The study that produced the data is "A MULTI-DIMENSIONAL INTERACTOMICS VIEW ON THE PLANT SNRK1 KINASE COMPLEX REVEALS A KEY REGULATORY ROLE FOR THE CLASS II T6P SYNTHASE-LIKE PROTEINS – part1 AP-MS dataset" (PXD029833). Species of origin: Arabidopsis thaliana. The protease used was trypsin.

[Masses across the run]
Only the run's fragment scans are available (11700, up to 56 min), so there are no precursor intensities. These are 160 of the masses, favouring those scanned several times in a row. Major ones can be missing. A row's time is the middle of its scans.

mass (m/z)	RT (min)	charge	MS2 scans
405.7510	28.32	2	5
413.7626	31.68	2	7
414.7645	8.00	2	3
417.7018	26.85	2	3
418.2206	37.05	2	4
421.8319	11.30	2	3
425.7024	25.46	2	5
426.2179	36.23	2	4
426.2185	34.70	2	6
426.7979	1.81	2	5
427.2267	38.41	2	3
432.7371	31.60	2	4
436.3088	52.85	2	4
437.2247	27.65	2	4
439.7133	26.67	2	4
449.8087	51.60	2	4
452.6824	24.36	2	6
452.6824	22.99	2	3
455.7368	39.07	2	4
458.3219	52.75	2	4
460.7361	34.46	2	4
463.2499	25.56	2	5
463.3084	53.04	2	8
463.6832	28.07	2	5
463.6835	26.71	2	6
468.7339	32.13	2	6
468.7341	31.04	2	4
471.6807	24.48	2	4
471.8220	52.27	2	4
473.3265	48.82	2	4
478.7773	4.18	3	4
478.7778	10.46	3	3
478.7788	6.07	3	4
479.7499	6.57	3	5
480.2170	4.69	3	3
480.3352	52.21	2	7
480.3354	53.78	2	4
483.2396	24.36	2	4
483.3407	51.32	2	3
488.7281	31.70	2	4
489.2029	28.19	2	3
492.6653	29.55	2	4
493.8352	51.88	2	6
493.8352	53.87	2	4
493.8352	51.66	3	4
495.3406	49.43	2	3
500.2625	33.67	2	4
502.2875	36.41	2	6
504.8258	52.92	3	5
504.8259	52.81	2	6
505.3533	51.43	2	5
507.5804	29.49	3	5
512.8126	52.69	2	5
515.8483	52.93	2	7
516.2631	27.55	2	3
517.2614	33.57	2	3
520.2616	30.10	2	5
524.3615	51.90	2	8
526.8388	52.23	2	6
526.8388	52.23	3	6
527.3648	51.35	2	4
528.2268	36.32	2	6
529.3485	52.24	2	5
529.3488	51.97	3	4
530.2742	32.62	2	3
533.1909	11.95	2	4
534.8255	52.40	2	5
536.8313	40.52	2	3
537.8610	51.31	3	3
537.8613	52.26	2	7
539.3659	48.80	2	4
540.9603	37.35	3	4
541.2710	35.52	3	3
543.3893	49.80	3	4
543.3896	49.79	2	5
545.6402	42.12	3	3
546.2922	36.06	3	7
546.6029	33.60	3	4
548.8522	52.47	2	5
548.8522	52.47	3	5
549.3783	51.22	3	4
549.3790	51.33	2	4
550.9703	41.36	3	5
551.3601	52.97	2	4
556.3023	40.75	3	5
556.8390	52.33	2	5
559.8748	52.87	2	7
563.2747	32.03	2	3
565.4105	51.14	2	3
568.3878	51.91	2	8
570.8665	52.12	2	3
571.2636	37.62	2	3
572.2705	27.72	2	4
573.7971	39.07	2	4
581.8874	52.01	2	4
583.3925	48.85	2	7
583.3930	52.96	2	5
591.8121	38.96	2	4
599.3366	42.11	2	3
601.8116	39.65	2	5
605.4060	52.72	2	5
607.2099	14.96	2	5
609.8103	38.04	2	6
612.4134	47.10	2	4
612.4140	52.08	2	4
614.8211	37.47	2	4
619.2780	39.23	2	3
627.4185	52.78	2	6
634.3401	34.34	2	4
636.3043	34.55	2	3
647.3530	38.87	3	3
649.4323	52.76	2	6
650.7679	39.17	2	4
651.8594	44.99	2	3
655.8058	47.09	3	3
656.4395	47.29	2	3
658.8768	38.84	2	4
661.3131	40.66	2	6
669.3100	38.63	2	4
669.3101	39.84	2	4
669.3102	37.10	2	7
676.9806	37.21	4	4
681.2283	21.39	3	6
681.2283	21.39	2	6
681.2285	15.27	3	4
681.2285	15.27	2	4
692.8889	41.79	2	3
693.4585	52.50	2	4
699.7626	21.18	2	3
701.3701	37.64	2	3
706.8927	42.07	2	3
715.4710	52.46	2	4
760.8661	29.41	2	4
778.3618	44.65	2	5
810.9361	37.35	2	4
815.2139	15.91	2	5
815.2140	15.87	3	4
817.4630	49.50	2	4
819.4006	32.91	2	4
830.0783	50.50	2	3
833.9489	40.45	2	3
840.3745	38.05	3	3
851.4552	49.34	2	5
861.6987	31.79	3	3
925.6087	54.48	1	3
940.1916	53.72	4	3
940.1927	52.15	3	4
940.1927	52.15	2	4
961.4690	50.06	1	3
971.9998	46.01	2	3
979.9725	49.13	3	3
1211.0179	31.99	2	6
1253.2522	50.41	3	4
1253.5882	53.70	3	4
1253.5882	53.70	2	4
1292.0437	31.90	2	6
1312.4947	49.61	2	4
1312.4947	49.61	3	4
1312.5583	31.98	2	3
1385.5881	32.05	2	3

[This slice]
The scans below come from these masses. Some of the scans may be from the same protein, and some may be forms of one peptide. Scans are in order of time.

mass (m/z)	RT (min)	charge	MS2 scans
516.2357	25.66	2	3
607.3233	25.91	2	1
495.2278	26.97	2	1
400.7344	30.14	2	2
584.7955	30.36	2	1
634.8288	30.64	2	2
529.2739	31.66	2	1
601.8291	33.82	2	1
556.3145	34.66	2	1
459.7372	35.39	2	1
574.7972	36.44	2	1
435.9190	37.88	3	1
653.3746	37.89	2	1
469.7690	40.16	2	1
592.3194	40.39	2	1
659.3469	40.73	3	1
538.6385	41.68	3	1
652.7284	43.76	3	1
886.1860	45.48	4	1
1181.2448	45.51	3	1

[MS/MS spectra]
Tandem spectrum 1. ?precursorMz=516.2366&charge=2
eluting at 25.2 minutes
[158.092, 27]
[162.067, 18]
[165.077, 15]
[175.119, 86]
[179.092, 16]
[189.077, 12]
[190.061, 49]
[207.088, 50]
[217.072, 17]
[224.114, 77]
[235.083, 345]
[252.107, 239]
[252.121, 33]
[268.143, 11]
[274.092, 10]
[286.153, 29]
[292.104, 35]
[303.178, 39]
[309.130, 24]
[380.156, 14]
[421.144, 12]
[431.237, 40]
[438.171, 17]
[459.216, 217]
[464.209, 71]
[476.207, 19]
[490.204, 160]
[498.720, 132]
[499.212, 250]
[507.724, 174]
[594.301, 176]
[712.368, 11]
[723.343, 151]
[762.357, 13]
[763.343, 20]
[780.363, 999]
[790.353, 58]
Assigned peaks:
  158.092 y1-NH3
  175.119 y1
  224.114 a2
  235.083 b2-NH3
  252.107 b2
  286.153 y2-NH3
  292.104 b3-NH3
  303.178 y2
  309.130 b3
  421.144 b4-NH3
  431.237 y3
  438.171 b4
  459.216 y7++
  507.724 precursor-NH3++
  594.301 y4
  723.343 y5
  762.357 y6-H2O
  763.343 y6-NH3
  780.363 y6
Leading candidate: NHGEYQQR (0.99)

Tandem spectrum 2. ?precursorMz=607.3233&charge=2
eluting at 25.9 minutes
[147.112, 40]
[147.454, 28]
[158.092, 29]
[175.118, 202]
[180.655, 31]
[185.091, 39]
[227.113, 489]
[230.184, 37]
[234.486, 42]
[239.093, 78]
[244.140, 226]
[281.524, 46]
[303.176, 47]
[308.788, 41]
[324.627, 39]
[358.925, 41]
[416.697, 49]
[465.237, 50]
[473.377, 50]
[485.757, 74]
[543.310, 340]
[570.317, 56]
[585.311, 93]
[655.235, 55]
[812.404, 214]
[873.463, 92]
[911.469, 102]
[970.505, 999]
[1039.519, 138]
Assigned peaks:
  158.092 y1-NH3
  175.118 y1
  227.113 b2-NH3
  244.140 b2
  303.176 y2
  485.757 y8++
  812.404 b7
  873.463 y7
  911.469 b8
  970.505 y8
  1039.519 b9
Leading candidate: SRPTQNQVQR (0.99)

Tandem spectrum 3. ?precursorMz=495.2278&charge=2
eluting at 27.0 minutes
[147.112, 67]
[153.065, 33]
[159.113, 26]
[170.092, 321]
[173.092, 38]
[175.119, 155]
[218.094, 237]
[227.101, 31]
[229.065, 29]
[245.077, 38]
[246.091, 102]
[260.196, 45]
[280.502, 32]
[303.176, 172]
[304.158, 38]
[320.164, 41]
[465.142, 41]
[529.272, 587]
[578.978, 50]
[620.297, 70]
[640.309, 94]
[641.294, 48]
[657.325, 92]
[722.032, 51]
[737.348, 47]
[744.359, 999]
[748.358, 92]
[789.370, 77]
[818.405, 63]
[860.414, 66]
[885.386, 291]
Assigned peaks:
  175.119 y1
  218.094 a2
  227.101 PE internal
  229.065 b2-NH3
  246.091 b2
  303.176 y2
  320.164 y5-H2O++
  529.272 y4
  640.309 y5-NH3
  657.325 y5
  744.359 y6
Leading candidate: NMSQPEQR (0.99)

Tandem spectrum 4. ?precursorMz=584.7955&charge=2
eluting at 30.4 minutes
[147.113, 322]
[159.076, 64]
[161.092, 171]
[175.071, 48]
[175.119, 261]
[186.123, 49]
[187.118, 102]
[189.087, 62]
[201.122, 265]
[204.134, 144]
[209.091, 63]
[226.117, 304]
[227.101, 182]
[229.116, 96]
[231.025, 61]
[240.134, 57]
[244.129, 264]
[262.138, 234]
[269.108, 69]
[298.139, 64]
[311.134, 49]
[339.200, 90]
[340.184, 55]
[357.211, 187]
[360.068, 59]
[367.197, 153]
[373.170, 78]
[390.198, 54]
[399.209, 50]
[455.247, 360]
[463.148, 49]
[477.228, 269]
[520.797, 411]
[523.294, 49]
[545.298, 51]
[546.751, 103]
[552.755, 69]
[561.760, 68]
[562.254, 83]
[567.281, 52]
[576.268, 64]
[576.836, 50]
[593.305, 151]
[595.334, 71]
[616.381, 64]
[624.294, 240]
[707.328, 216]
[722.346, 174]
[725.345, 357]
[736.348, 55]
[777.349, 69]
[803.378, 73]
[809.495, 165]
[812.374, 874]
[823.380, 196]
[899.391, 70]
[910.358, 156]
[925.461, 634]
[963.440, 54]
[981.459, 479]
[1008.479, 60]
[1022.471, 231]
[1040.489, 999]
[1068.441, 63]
Assigned peaks:
  147.113 y1
  161.092 ST-CO internal
  189.087 ST internal
  201.122 IS internal
  226.117 b2-H2O
  227.101 b2-NH3
  229.116 DI internal
  244.129 b2
  262.138 y2
  339.200 b3-H2O
  340.184 b3-NH3
  357.211 b3
  373.170 y3-NH3
  390.198 y3
  477.228 y4
  545.298 b5
  624.294 y5
  707.328 y6-H2O
  725.345 y6
  812.374 y7
  925.461 y8
  1022.471 b9
  1040.489 y9
Leading candidate: KDISTFSQDK (0.99)

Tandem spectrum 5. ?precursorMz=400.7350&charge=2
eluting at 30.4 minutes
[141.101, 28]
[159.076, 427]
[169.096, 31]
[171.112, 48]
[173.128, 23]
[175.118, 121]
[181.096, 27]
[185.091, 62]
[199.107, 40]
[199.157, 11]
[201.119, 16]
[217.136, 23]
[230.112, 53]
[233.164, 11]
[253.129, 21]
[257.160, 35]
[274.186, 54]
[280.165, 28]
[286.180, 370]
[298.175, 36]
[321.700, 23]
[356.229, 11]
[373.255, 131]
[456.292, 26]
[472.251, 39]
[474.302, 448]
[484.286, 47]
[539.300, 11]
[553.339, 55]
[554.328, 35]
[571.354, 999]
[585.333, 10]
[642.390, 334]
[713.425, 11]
Assigned peaks:
  141.101 AP-CO internal
  159.076 b2
  169.096 AP internal
  171.112 PT-CO internal
  175.118 y1
  181.096 PT-H2O internal
  199.107 PT internal
  230.112 b3
  257.160 y2-NH3
  274.186 y2
  280.165 PTV-H2O internal
  286.180 y5++
  298.175 PTV internal
  321.700 y6++
  356.229 y3-NH3
  373.255 y3
  456.292 y4-H2O
  474.302 y4
  553.339 y5-H2O
  554.328 y5-NH3
  571.354 y5
  642.390 y6
  713.425 y7
Leading candidate: SAAPTVVR (0.99)

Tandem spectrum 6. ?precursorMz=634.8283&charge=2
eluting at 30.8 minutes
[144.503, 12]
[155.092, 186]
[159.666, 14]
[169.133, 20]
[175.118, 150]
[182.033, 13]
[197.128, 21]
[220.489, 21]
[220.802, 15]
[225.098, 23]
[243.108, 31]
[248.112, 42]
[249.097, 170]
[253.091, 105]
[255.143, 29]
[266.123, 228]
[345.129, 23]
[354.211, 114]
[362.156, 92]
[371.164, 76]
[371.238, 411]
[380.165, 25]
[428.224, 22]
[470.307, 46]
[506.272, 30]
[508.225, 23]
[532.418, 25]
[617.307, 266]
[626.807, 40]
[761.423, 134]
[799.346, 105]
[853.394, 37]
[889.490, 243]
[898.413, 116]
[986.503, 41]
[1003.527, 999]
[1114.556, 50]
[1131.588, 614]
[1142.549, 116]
Assigned peaks:
  169.133 VP-CO internal
  175.118 y1
  197.128 VP internal
  243.108 QN internal
  248.112 b2-H2O
  249.097 b2-NH3
  266.123 b2
  354.211 y3-NH3
  362.156 b3-H2O
  371.164 QNQ internal
  371.238 y3
  380.165 b3
  470.307 y4
  508.225 b4
  761.423 y6
  799.346 b6
  889.490 y7
  898.413 b7
  986.503 y8-NH3
  1003.527 y8
  1114.556 y9-NH3
  1131.588 y9
Leading candidate: HQNQQYVPVR (0.99)

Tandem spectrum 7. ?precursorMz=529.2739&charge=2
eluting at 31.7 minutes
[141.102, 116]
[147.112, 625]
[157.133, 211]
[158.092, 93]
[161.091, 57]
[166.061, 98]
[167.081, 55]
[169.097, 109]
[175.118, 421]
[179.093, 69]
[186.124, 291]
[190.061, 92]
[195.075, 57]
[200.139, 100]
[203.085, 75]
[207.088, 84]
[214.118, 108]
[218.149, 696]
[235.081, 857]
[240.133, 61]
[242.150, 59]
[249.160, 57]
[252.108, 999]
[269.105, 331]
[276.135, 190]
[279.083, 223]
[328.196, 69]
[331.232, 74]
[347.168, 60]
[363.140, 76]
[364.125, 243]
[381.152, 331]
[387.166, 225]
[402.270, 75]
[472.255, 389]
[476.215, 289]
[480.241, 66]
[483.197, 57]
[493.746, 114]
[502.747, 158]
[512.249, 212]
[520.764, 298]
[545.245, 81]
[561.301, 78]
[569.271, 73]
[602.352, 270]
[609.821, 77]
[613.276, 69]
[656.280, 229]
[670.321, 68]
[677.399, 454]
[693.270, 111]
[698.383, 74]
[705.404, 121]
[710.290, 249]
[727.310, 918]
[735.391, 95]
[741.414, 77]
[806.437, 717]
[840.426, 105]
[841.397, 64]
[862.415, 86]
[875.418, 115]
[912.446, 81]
Assigned peaks:
  147.112 y1
  200.139 y2-H2O
  218.149 y2
  235.081 b2-NH3
  252.108 b2
  276.135 FQ internal
  331.232 y3
  347.168 FQA internal
  363.140 b3-H2O
  364.125 b3-NH3
  381.152 b3
  402.270 y4
  472.255 y8++
  476.215 EFQA internal
  520.764 precursor-NH3++
  656.280 b5
  677.399 y6
  710.290 b6-NH3
  727.310 b6
  806.437 y7
Leading candidate: NHEFQAIAK (0.99)

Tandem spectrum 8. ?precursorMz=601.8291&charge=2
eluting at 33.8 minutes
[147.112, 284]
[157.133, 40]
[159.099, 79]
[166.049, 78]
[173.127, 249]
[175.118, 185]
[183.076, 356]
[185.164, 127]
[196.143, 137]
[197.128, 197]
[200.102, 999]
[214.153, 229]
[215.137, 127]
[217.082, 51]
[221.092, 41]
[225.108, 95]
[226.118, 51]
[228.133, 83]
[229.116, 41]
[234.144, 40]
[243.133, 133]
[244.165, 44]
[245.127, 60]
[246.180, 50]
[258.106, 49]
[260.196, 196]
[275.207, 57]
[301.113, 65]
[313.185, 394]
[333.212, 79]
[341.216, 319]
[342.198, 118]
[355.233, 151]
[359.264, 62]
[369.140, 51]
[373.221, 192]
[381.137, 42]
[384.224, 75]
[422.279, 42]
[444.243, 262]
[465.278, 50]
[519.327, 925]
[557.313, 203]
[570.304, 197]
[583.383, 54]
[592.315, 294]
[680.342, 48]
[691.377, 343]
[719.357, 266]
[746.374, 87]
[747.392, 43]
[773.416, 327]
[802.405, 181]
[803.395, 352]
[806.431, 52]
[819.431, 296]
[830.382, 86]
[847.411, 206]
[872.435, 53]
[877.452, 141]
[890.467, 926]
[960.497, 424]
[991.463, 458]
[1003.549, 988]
Assigned peaks:
  147.112 y1
  183.076 b2-NH3
  200.102 b2
  245.127 PF internal
  275.207 y2
  301.113 QGD internal
  313.185 b3
  373.221 PFK internal
  384.224 b4
  422.279 y3
  519.327 y4
  557.313 y10-H2O++
  691.377 y6
  802.405 y7-NH3
  819.431 y7
  890.467 y8
  1003.549 y9
Leading candidate: AQLAQGDPFKK (0.99)

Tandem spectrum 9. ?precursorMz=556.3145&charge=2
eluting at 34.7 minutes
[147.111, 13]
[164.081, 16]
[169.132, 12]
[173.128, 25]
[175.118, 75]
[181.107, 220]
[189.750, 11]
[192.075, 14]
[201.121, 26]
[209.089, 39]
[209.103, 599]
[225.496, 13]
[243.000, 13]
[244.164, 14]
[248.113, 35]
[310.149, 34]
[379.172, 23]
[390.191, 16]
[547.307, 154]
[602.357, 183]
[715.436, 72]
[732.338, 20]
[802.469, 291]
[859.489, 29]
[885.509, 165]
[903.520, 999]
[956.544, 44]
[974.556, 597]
Assigned peaks:
  173.128 SL-CO internal
  175.118 y1
  181.107 a2
  201.121 SL internal
  209.103 b2
  310.149 b3
  379.172 b4-H2O
  547.307 precursor-H2O++
  602.357 y6
  715.436 y7
  802.469 y8
  885.509 y9-H2O
  903.520 y9
  956.544 y10-H2O
  974.556 y10
Leading candidate: HATSLGGSIIR (0.99)

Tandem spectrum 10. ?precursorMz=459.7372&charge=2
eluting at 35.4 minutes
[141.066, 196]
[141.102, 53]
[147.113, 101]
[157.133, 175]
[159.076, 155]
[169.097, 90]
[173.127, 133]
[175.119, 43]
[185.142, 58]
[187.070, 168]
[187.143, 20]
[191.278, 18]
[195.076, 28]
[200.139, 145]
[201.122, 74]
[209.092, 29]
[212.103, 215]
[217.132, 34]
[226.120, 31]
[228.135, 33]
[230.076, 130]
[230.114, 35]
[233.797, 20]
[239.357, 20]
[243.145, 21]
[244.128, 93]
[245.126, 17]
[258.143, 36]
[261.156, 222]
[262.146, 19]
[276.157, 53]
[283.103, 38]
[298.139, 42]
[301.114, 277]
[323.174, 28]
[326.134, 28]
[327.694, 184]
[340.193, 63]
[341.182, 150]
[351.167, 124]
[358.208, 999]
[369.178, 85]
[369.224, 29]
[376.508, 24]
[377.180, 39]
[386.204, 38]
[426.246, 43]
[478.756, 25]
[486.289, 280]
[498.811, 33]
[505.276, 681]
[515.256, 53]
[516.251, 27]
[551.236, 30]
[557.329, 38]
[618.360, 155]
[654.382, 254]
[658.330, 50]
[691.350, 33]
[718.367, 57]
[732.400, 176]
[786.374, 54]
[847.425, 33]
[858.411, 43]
Assigned peaks:
  147.113 y1
  159.076 a2
  187.070 b2
  200.139 NI-CO internal
  212.103 PN internal
  217.132 FP-CO internal
  228.135 NI internal
  230.076 DN internal
  243.145 y2-H2O
  244.128 y2-NH3
  245.126 FP internal
  261.156 y2
  283.103 b3-H2O
  301.114 b3
  341.182 y3-NH3
  358.208 y3
  505.276 y4
  618.360 y5
  732.400 y6
  847.425 y7
Leading candidate: ADNIFPNK (0.99)

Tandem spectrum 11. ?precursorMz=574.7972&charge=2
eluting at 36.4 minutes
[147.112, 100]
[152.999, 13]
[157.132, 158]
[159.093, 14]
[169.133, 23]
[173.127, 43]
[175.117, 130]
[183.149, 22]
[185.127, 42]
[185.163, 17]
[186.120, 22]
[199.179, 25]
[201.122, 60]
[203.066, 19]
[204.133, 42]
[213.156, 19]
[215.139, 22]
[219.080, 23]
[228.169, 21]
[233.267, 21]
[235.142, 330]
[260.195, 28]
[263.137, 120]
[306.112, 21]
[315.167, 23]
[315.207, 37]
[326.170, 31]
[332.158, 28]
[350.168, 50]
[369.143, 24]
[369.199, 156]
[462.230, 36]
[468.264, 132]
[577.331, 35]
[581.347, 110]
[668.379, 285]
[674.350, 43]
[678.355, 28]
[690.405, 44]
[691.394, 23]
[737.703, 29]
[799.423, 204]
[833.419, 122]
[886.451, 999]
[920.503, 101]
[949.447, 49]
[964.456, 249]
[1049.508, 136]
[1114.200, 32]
Assigned peaks:
  173.127 SL-CO internal
  175.117 y1
  185.163 LV-CO internal
  201.122 SL internal
  213.156 LV internal
  219.080 SM internal
  235.142 a2
  263.137 b2
  306.112 SMS internal
  332.158 b3-H2O
  350.168 b3
  369.199 y3
  468.264 y4
  581.347 y5
  668.379 y6
  799.423 y7
  886.451 y8
  1049.508 y9
Leading candidate: VYSMSLVGHR (0.99)

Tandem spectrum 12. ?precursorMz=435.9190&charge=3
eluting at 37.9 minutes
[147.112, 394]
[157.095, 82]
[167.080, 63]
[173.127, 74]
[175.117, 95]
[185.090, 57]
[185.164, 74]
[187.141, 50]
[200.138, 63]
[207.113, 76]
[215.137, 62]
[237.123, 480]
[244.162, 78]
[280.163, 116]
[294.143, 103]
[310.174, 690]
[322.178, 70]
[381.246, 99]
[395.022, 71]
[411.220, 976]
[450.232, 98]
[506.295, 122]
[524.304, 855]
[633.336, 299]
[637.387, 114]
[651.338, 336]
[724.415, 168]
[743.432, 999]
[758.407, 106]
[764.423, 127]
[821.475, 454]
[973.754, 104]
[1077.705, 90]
Assigned peaks:
  147.112 y1
  157.095 PS-CO internal
  167.080 PS-H2O internal
  185.090 PS internal
  187.141 LT-CO internal
  215.137 LT internal
  310.174 y2
  411.220 y3
  506.295 y4-H2O
  524.304 y4
  637.387 y5
  651.338 b6-H2O
  724.415 y6
  764.423 b7-H2O
  821.475 y7
Leading candidate: ENIKPSLLTYK (0.99)

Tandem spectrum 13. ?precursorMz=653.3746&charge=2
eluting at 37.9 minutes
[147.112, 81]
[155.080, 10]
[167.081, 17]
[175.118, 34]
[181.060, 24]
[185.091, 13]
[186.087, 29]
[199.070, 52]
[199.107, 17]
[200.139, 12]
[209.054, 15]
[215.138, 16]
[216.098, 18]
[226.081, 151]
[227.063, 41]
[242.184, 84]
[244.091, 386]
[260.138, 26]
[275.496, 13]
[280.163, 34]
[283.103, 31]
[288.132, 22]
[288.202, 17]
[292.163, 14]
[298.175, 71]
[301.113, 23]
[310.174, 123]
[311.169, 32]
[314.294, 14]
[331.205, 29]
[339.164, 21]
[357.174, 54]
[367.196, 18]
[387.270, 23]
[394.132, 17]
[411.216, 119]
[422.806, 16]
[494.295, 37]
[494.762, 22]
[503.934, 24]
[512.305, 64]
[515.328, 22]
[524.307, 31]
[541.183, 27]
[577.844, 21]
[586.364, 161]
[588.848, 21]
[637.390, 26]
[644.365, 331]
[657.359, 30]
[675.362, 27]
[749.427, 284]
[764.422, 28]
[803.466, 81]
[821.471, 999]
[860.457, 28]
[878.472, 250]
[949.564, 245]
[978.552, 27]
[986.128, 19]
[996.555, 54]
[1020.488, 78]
The same neutral mass as scan 12, in a different charge state and at about the same time. Shared peaks include that scan's y1, y2, y3, y4, y5 and y7.
Assigned peaks:
  147.112 y1
  167.081 PS-H2O internal
  185.091 PS internal
  215.138 LT internal
  216.098 a2
  226.081 b2-H2O
  227.063 b2-NH3
  242.184 IK internal
  244.091 b2
  280.163 PSL-H2O internal
  292.163 y2-H2O
  298.175 PSL internal
  310.174 y2
  339.164 b3-H2O
  357.174 b3
  411.216 y3
  512.305 PSLLT internal
  524.307 y4
  588.848 y10++
  637.390 y5
  644.365 precursor-H2O++
  675.362 PSLLTY internal
  764.422 b7-H2O
  803.466 y7-H2O
  821.471 y7
  949.564 y8
  978.552 b9-H2O
Leading candidate: ENIKPSLLTYK (0.99)

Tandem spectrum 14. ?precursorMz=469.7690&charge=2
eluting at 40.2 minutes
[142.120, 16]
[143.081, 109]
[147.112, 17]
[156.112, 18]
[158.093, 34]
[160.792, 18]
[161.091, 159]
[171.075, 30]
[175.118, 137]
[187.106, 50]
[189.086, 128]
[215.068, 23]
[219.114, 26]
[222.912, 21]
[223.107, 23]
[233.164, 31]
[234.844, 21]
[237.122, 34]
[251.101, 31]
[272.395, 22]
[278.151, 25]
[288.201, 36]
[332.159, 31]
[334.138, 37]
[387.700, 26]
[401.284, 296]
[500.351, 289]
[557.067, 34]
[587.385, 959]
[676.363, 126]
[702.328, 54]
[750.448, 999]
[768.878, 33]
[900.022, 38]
Assigned peaks:
  158.093 y1-NH3
  161.091 a2
  171.075 b2-H2O
  175.118 y1
  187.106 SV internal
  189.086 b2
  223.107 YS-CO internal
  251.101 YS internal
  288.201 y2
  334.138 b3-H2O
  401.284 y3
  500.351 y4
  587.385 y5
  750.448 y6
Leading candidate: STYSVLLR (0.99)

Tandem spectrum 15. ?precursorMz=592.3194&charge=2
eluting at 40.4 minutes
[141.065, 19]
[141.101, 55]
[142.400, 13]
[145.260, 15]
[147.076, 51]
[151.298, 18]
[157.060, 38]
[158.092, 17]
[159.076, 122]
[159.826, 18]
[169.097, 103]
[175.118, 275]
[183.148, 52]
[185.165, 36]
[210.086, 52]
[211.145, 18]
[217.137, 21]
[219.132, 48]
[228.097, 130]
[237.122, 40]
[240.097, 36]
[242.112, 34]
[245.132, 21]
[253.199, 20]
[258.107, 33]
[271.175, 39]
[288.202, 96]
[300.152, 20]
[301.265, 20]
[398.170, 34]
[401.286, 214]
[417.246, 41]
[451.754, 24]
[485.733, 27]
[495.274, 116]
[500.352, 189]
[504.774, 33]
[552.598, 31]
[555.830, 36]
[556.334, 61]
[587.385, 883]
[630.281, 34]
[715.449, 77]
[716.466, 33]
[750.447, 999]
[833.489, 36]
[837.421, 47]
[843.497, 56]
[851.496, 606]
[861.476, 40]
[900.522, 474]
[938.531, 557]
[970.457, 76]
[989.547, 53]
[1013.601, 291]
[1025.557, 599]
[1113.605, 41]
Compared with scan 14, this peptide measures about 245.10 Da heavier. Recurring here: that scan's y1, y2, y3, y4, y5 and y6.
Assigned peaks:
  141.065 b2-H2O
  158.092 y1-NH3
  159.076 b2
  175.118 y1
  228.097 b3-H2O
  271.175 y2-NH3
  288.202 y2
  401.286 y3
  417.246 y7-H2O++
  500.352 y4
  504.774 y9-NH3++
  587.385 y5
  750.447 y6
  833.489 y7-H2O
  851.496 y7
  938.531 y8
  1025.557 y9
Leading candidate: ASSSTYSVLLR (0.99)

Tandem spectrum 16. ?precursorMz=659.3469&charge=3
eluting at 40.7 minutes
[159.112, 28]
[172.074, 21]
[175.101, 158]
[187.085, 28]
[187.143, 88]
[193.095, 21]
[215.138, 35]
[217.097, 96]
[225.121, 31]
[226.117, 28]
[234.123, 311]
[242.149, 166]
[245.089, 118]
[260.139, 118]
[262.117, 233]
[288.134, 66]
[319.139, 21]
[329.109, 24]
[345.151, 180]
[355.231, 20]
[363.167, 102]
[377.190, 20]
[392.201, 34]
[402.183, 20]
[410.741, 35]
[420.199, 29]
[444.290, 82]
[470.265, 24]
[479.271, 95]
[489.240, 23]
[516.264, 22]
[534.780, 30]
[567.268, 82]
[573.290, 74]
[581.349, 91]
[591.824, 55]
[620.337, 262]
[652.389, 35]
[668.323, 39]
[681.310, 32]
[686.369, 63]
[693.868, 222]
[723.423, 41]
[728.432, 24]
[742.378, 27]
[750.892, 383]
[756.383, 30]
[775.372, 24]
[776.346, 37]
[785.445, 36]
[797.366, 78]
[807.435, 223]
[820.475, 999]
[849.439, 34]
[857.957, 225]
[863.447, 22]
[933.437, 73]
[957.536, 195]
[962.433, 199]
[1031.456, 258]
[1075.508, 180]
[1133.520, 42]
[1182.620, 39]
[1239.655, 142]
Assigned peaks:
  187.143 TL-CO internal
  215.138 TL internal
  226.117 PQ internal
  234.123 a2
  245.089 b2-NH3
  262.117 b2
  319.139 NFG internal
  345.151 b3-H2O
  363.167 b3
  377.190 HPAA internal
  410.741 y8++
  420.199 GPQH internal
  444.290 y4
  479.271 y9++
  534.780 y10-NH3++
  581.349 y5
  591.824 y11++
  620.337 y12++
  652.389 y6
  693.868 y13++
  723.423 y7
  742.378 y14-NH3++
  750.892 y14++
  807.435 y15++
  820.475 y8
  849.439 y16-NH3++
  857.957 y16++
  957.536 y9
  1239.655 y12
Leading candidate: NFTLNFGPQHPAAHGVLR (0.99)

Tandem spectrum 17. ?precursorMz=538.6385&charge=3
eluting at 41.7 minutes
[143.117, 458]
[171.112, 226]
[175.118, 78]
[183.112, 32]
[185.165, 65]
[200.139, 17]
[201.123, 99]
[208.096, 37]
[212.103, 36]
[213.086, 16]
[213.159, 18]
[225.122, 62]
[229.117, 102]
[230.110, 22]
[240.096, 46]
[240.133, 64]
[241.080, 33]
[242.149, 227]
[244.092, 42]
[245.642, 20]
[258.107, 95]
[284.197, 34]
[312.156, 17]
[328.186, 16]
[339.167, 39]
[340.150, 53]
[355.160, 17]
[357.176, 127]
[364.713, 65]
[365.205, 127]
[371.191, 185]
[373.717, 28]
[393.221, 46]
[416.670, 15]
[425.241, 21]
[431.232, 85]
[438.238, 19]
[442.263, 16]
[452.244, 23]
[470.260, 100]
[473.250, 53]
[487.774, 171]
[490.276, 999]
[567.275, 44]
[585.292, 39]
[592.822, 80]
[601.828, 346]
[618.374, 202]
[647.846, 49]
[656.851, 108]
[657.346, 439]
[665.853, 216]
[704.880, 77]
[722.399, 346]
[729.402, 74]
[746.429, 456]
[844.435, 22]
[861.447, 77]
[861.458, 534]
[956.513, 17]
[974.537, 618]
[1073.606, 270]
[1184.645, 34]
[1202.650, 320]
Assigned peaks:
  143.117 a2
  171.112 b2
  175.118 y1
  185.165 VL-CO internal
  201.123 EV-CO internal
  213.159 VL internal
  229.117 EV internal
  240.096 QE-H2O internal
  242.149 LQ internal
  244.092 DQ internal
  245.642 y4++
  258.107 QE internal
  284.197 b3
  328.186 VLD internal
  339.167 QEV-H2O internal
  357.176 QEV internal
  365.205 y6-NH3++
  371.191 LQE internal
  373.717 y6++
  393.221 y3
  431.232 y7++
  470.260 VLQE internal
  473.250 y4-NH3
  487.774 y8++
  490.276 y4
  592.822 y10-H2O++
  601.828 y10++
  618.374 y5
  656.851 y11-H2O++
  657.346 y11-NH3++
  665.853 y11++
  722.399 y12++
  729.402 y6-NH3
  746.429 y6
  844.435 y7-NH3
  861.458 y7
  974.537 y8
  1073.606 y9
  1184.645 y10-H2O
  1202.650 y10
Leading candidate: AVLQEVLDQKPAFR (0.99)

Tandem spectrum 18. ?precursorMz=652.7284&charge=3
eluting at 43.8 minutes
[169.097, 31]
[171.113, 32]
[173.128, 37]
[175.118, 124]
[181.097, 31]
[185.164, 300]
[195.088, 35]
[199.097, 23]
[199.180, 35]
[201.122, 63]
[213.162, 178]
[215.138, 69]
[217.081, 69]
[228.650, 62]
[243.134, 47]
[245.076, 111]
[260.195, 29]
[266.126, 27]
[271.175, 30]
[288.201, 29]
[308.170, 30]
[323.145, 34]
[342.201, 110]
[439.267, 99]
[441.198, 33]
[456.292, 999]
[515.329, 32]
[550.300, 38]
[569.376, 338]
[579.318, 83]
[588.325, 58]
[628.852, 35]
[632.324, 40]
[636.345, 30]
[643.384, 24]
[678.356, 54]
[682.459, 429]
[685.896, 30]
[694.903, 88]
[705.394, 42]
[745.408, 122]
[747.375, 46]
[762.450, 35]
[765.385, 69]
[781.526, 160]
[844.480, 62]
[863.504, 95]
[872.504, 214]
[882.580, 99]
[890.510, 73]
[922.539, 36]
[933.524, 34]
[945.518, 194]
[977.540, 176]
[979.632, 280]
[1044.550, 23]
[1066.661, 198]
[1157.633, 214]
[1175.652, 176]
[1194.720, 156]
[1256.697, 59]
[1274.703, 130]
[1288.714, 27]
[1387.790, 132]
Assigned peaks:
  169.097 PA internal
  171.113 LG internal
  173.128 TV-CO internal
  175.118 y1
  185.164 a2
  195.088 GH internal
  201.122 TV internal
  213.162 b2
  215.138 EL-CO internal
  228.650 y4++
  243.134 EL internal
  266.126 HQ internal
  271.175 y2-NH3
  288.201 y2
  308.170 LGH internal
  323.145 GHQ internal
  342.201 b3
  439.267 y4-NH3
  456.292 y4
  569.376 y5
  579.318 b11-H2O++
  588.325 b11++
  628.852 b12-H2O++
  682.459 y6
  694.903 y13++
  762.450 b7
  781.526 y7
  863.504 y16-H2O++
  872.504 y16++
  882.580 y8
  890.510 b8
  977.540 b9
  979.632 y9
  1066.661 y10
  1157.633 b11-H2O
  1175.652 b11
  1194.720 y11
  1256.697 b12-H2O
  1274.703 b12
  1387.790 b13
Leading candidate: LVELLGHQSPTVLIPALR (0.99)

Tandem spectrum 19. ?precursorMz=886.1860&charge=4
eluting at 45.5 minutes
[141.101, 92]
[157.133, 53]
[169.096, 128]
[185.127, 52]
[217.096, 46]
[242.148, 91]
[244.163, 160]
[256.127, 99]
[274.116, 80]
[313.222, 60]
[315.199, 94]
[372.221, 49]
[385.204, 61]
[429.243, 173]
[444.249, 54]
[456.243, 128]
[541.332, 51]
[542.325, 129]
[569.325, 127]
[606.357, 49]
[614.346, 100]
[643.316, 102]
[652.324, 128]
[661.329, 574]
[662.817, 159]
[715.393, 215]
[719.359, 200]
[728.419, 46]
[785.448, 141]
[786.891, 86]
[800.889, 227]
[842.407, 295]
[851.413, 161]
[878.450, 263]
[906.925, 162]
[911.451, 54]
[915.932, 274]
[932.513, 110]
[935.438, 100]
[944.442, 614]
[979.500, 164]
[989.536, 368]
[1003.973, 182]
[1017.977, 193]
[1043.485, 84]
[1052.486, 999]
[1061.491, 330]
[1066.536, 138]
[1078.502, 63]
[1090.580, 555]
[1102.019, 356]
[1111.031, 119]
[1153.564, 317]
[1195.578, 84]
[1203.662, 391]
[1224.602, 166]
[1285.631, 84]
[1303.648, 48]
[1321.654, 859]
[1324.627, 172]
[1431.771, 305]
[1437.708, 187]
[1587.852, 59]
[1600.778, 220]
Assigned peaks:
  141.101 PA-CO internal
  169.096 PA internal
  244.163 y2
  256.127 PAS internal
  315.199 y3
  614.346 y6
  652.324 y13-H2O++
  662.817 b11++
  715.393 y7
  719.359 b12++
  800.889 b13++
  842.407 b14-H2O++
  851.413 b14++
  878.450 y8
  906.925 b15-H2O++
  911.451 b8
  915.932 b15++
  935.438 b16-H2O++
  944.442 b16++
  979.500 y9
  1017.977 b17++
  1052.486 b18-H2O++
  1061.491 b18++
  1066.536 y10
  1102.019 b19-H2O++
  1111.031 b19++
  1153.564 y11
  1195.578 b10
  1224.602 y12
  1303.648 y13-H2O
  1321.654 y13
  1324.627 b11
  1437.708 b12
  1600.778 b13
Leading candidate: LSMESLIHHFELYTEGFSVPASSTYTAVEAPK (0.99)

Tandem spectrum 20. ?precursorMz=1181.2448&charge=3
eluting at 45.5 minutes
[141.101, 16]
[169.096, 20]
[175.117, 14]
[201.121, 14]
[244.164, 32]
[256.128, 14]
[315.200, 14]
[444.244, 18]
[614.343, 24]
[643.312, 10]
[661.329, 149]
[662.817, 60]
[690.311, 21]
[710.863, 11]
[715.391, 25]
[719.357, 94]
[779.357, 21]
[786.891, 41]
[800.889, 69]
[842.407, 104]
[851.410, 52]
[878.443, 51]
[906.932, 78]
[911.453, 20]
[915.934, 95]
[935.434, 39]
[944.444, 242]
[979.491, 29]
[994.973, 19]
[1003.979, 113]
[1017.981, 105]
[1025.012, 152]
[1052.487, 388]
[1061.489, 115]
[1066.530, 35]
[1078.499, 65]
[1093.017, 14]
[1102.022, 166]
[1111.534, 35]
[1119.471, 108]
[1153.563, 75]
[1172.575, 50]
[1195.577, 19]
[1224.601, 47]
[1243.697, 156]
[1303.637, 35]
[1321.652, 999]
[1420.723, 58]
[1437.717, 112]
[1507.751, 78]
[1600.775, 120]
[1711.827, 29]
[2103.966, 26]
Same neutral mass as scan 19, in a different charge state and at about the same time. Recurring here: scan 19's y6, y7, y8, y9, y10, y11, y12 and y13.
Assigned peaks:
  141.101 PA-CO internal
  169.096 PA internal
  201.121 b2
  244.164 y2
  256.128 PAS internal
  315.200 y3
  444.244 y4
  614.343 y6
  643.312 b6-H2O
  662.817 b11++
  710.863 y14++
  715.391 y7
  719.357 b12++
  800.889 b13++
  842.407 b14-H2O++
  851.410 b14++
  878.443 y8
  906.932 b15-H2O++
  911.453 b8
  915.934 b15++
  935.434 b16-H2O++
  944.444 b16++
  979.491 y9
  1017.981 b17++
  1052.487 b18-H2O++
  1061.489 b18++
  1066.530 y10
  1102.022 b19-H2O++
  1153.563 y11
  1195.577 b10
  1224.601 y12
  1303.637 y13-H2O
  1321.652 y13
  1420.723 y14
  1437.717 b12
  1507.751 y15
  1600.775 b13
  1711.827 y17
  2103.966 b18-H2O
Leading candidate: LSMESLIHHFELYTEGFSVPASSTYTAVEAPK (0.99)

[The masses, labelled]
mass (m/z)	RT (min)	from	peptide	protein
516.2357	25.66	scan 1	NHGEYQQR	LARP6B
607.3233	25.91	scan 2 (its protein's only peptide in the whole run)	SRPTQNQVQR	hypothetical protein (A0A7G2F972) (rests on one peptide)
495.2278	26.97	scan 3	NMSQPEQR	BUB3.1 (or a close relative)
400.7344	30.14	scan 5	SAAPTVVR	ELF5
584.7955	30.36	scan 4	KDISTFSQDK	GIP1
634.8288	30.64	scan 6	HQNQQYVPVR	LARP6B
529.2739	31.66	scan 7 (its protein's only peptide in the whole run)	NHEFQAIAK	hypothetical protein (A0A178URH7) (rests on one peptide)
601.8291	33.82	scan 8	AQLAQGDPFKK	At1g80270
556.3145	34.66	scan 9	HATSLGGSIIR	At1g43190
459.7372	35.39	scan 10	ADNIFPNK	At1g80270 (or a close relative)
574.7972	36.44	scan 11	VYSMSLVGHR	BUB3.1
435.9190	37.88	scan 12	ENIKPSLLTYK	At1g80270
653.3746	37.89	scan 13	ENIKPSLLTYK	At1g80270
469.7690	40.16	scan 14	STYSVLLR	At1g80270
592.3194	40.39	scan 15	ASSSTYSVLLR	At1g80270
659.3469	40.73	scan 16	NFTLNFGPQHPAAHGVLR	NAD7
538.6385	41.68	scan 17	AVLQEVLDQKPAFR	Translation initiation factor eIF2B subunit gamma (Q1G3F7)
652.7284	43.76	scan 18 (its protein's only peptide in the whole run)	LVELLGHQSPTVLIPALR	IMPA4 (rests on one peptide)
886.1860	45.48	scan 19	LSMESLIHHFELYTEGFSVPASSTYTAVEAPK	NAD7
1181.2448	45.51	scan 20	LSMESLIHHFELYTEGFSVPASSTYTAVEAPK	NAD7

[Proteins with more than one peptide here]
- Scans 1 and 6: 2 peptides of La-related protein 6B (LARP6B, O80567). These scans cover residues 126-143 of its 545 residues.
- Scans 3 and 11: 2 peptides of Mitotic checkpoint protein BUB3.1 (BUB3.1, Q9LJN8). These scans cover residues 147-156 and 173-180 of its 340 residues. 1 of the peptides could also come from a close relative.
- Scans 8, 10, 12, 13, 14 and 15: 5 peptides of Pentatricopeptide repeat-containing protein At1g80270, mitochondrial (At1g80270, Q9C977). These scans cover residues 292-302, 433-443, 567-574 and 578-588 of its 596 residues. 1 of the peptides could also come from a close relative.
- Scans 16, 19 and 20: 2 peptides of NADH dehydrogenase [ubiquinone] iron-sulfur protein 2 (NAD7, P93306). These scans cover residues 10-27 and 304-335 of its 394 residues.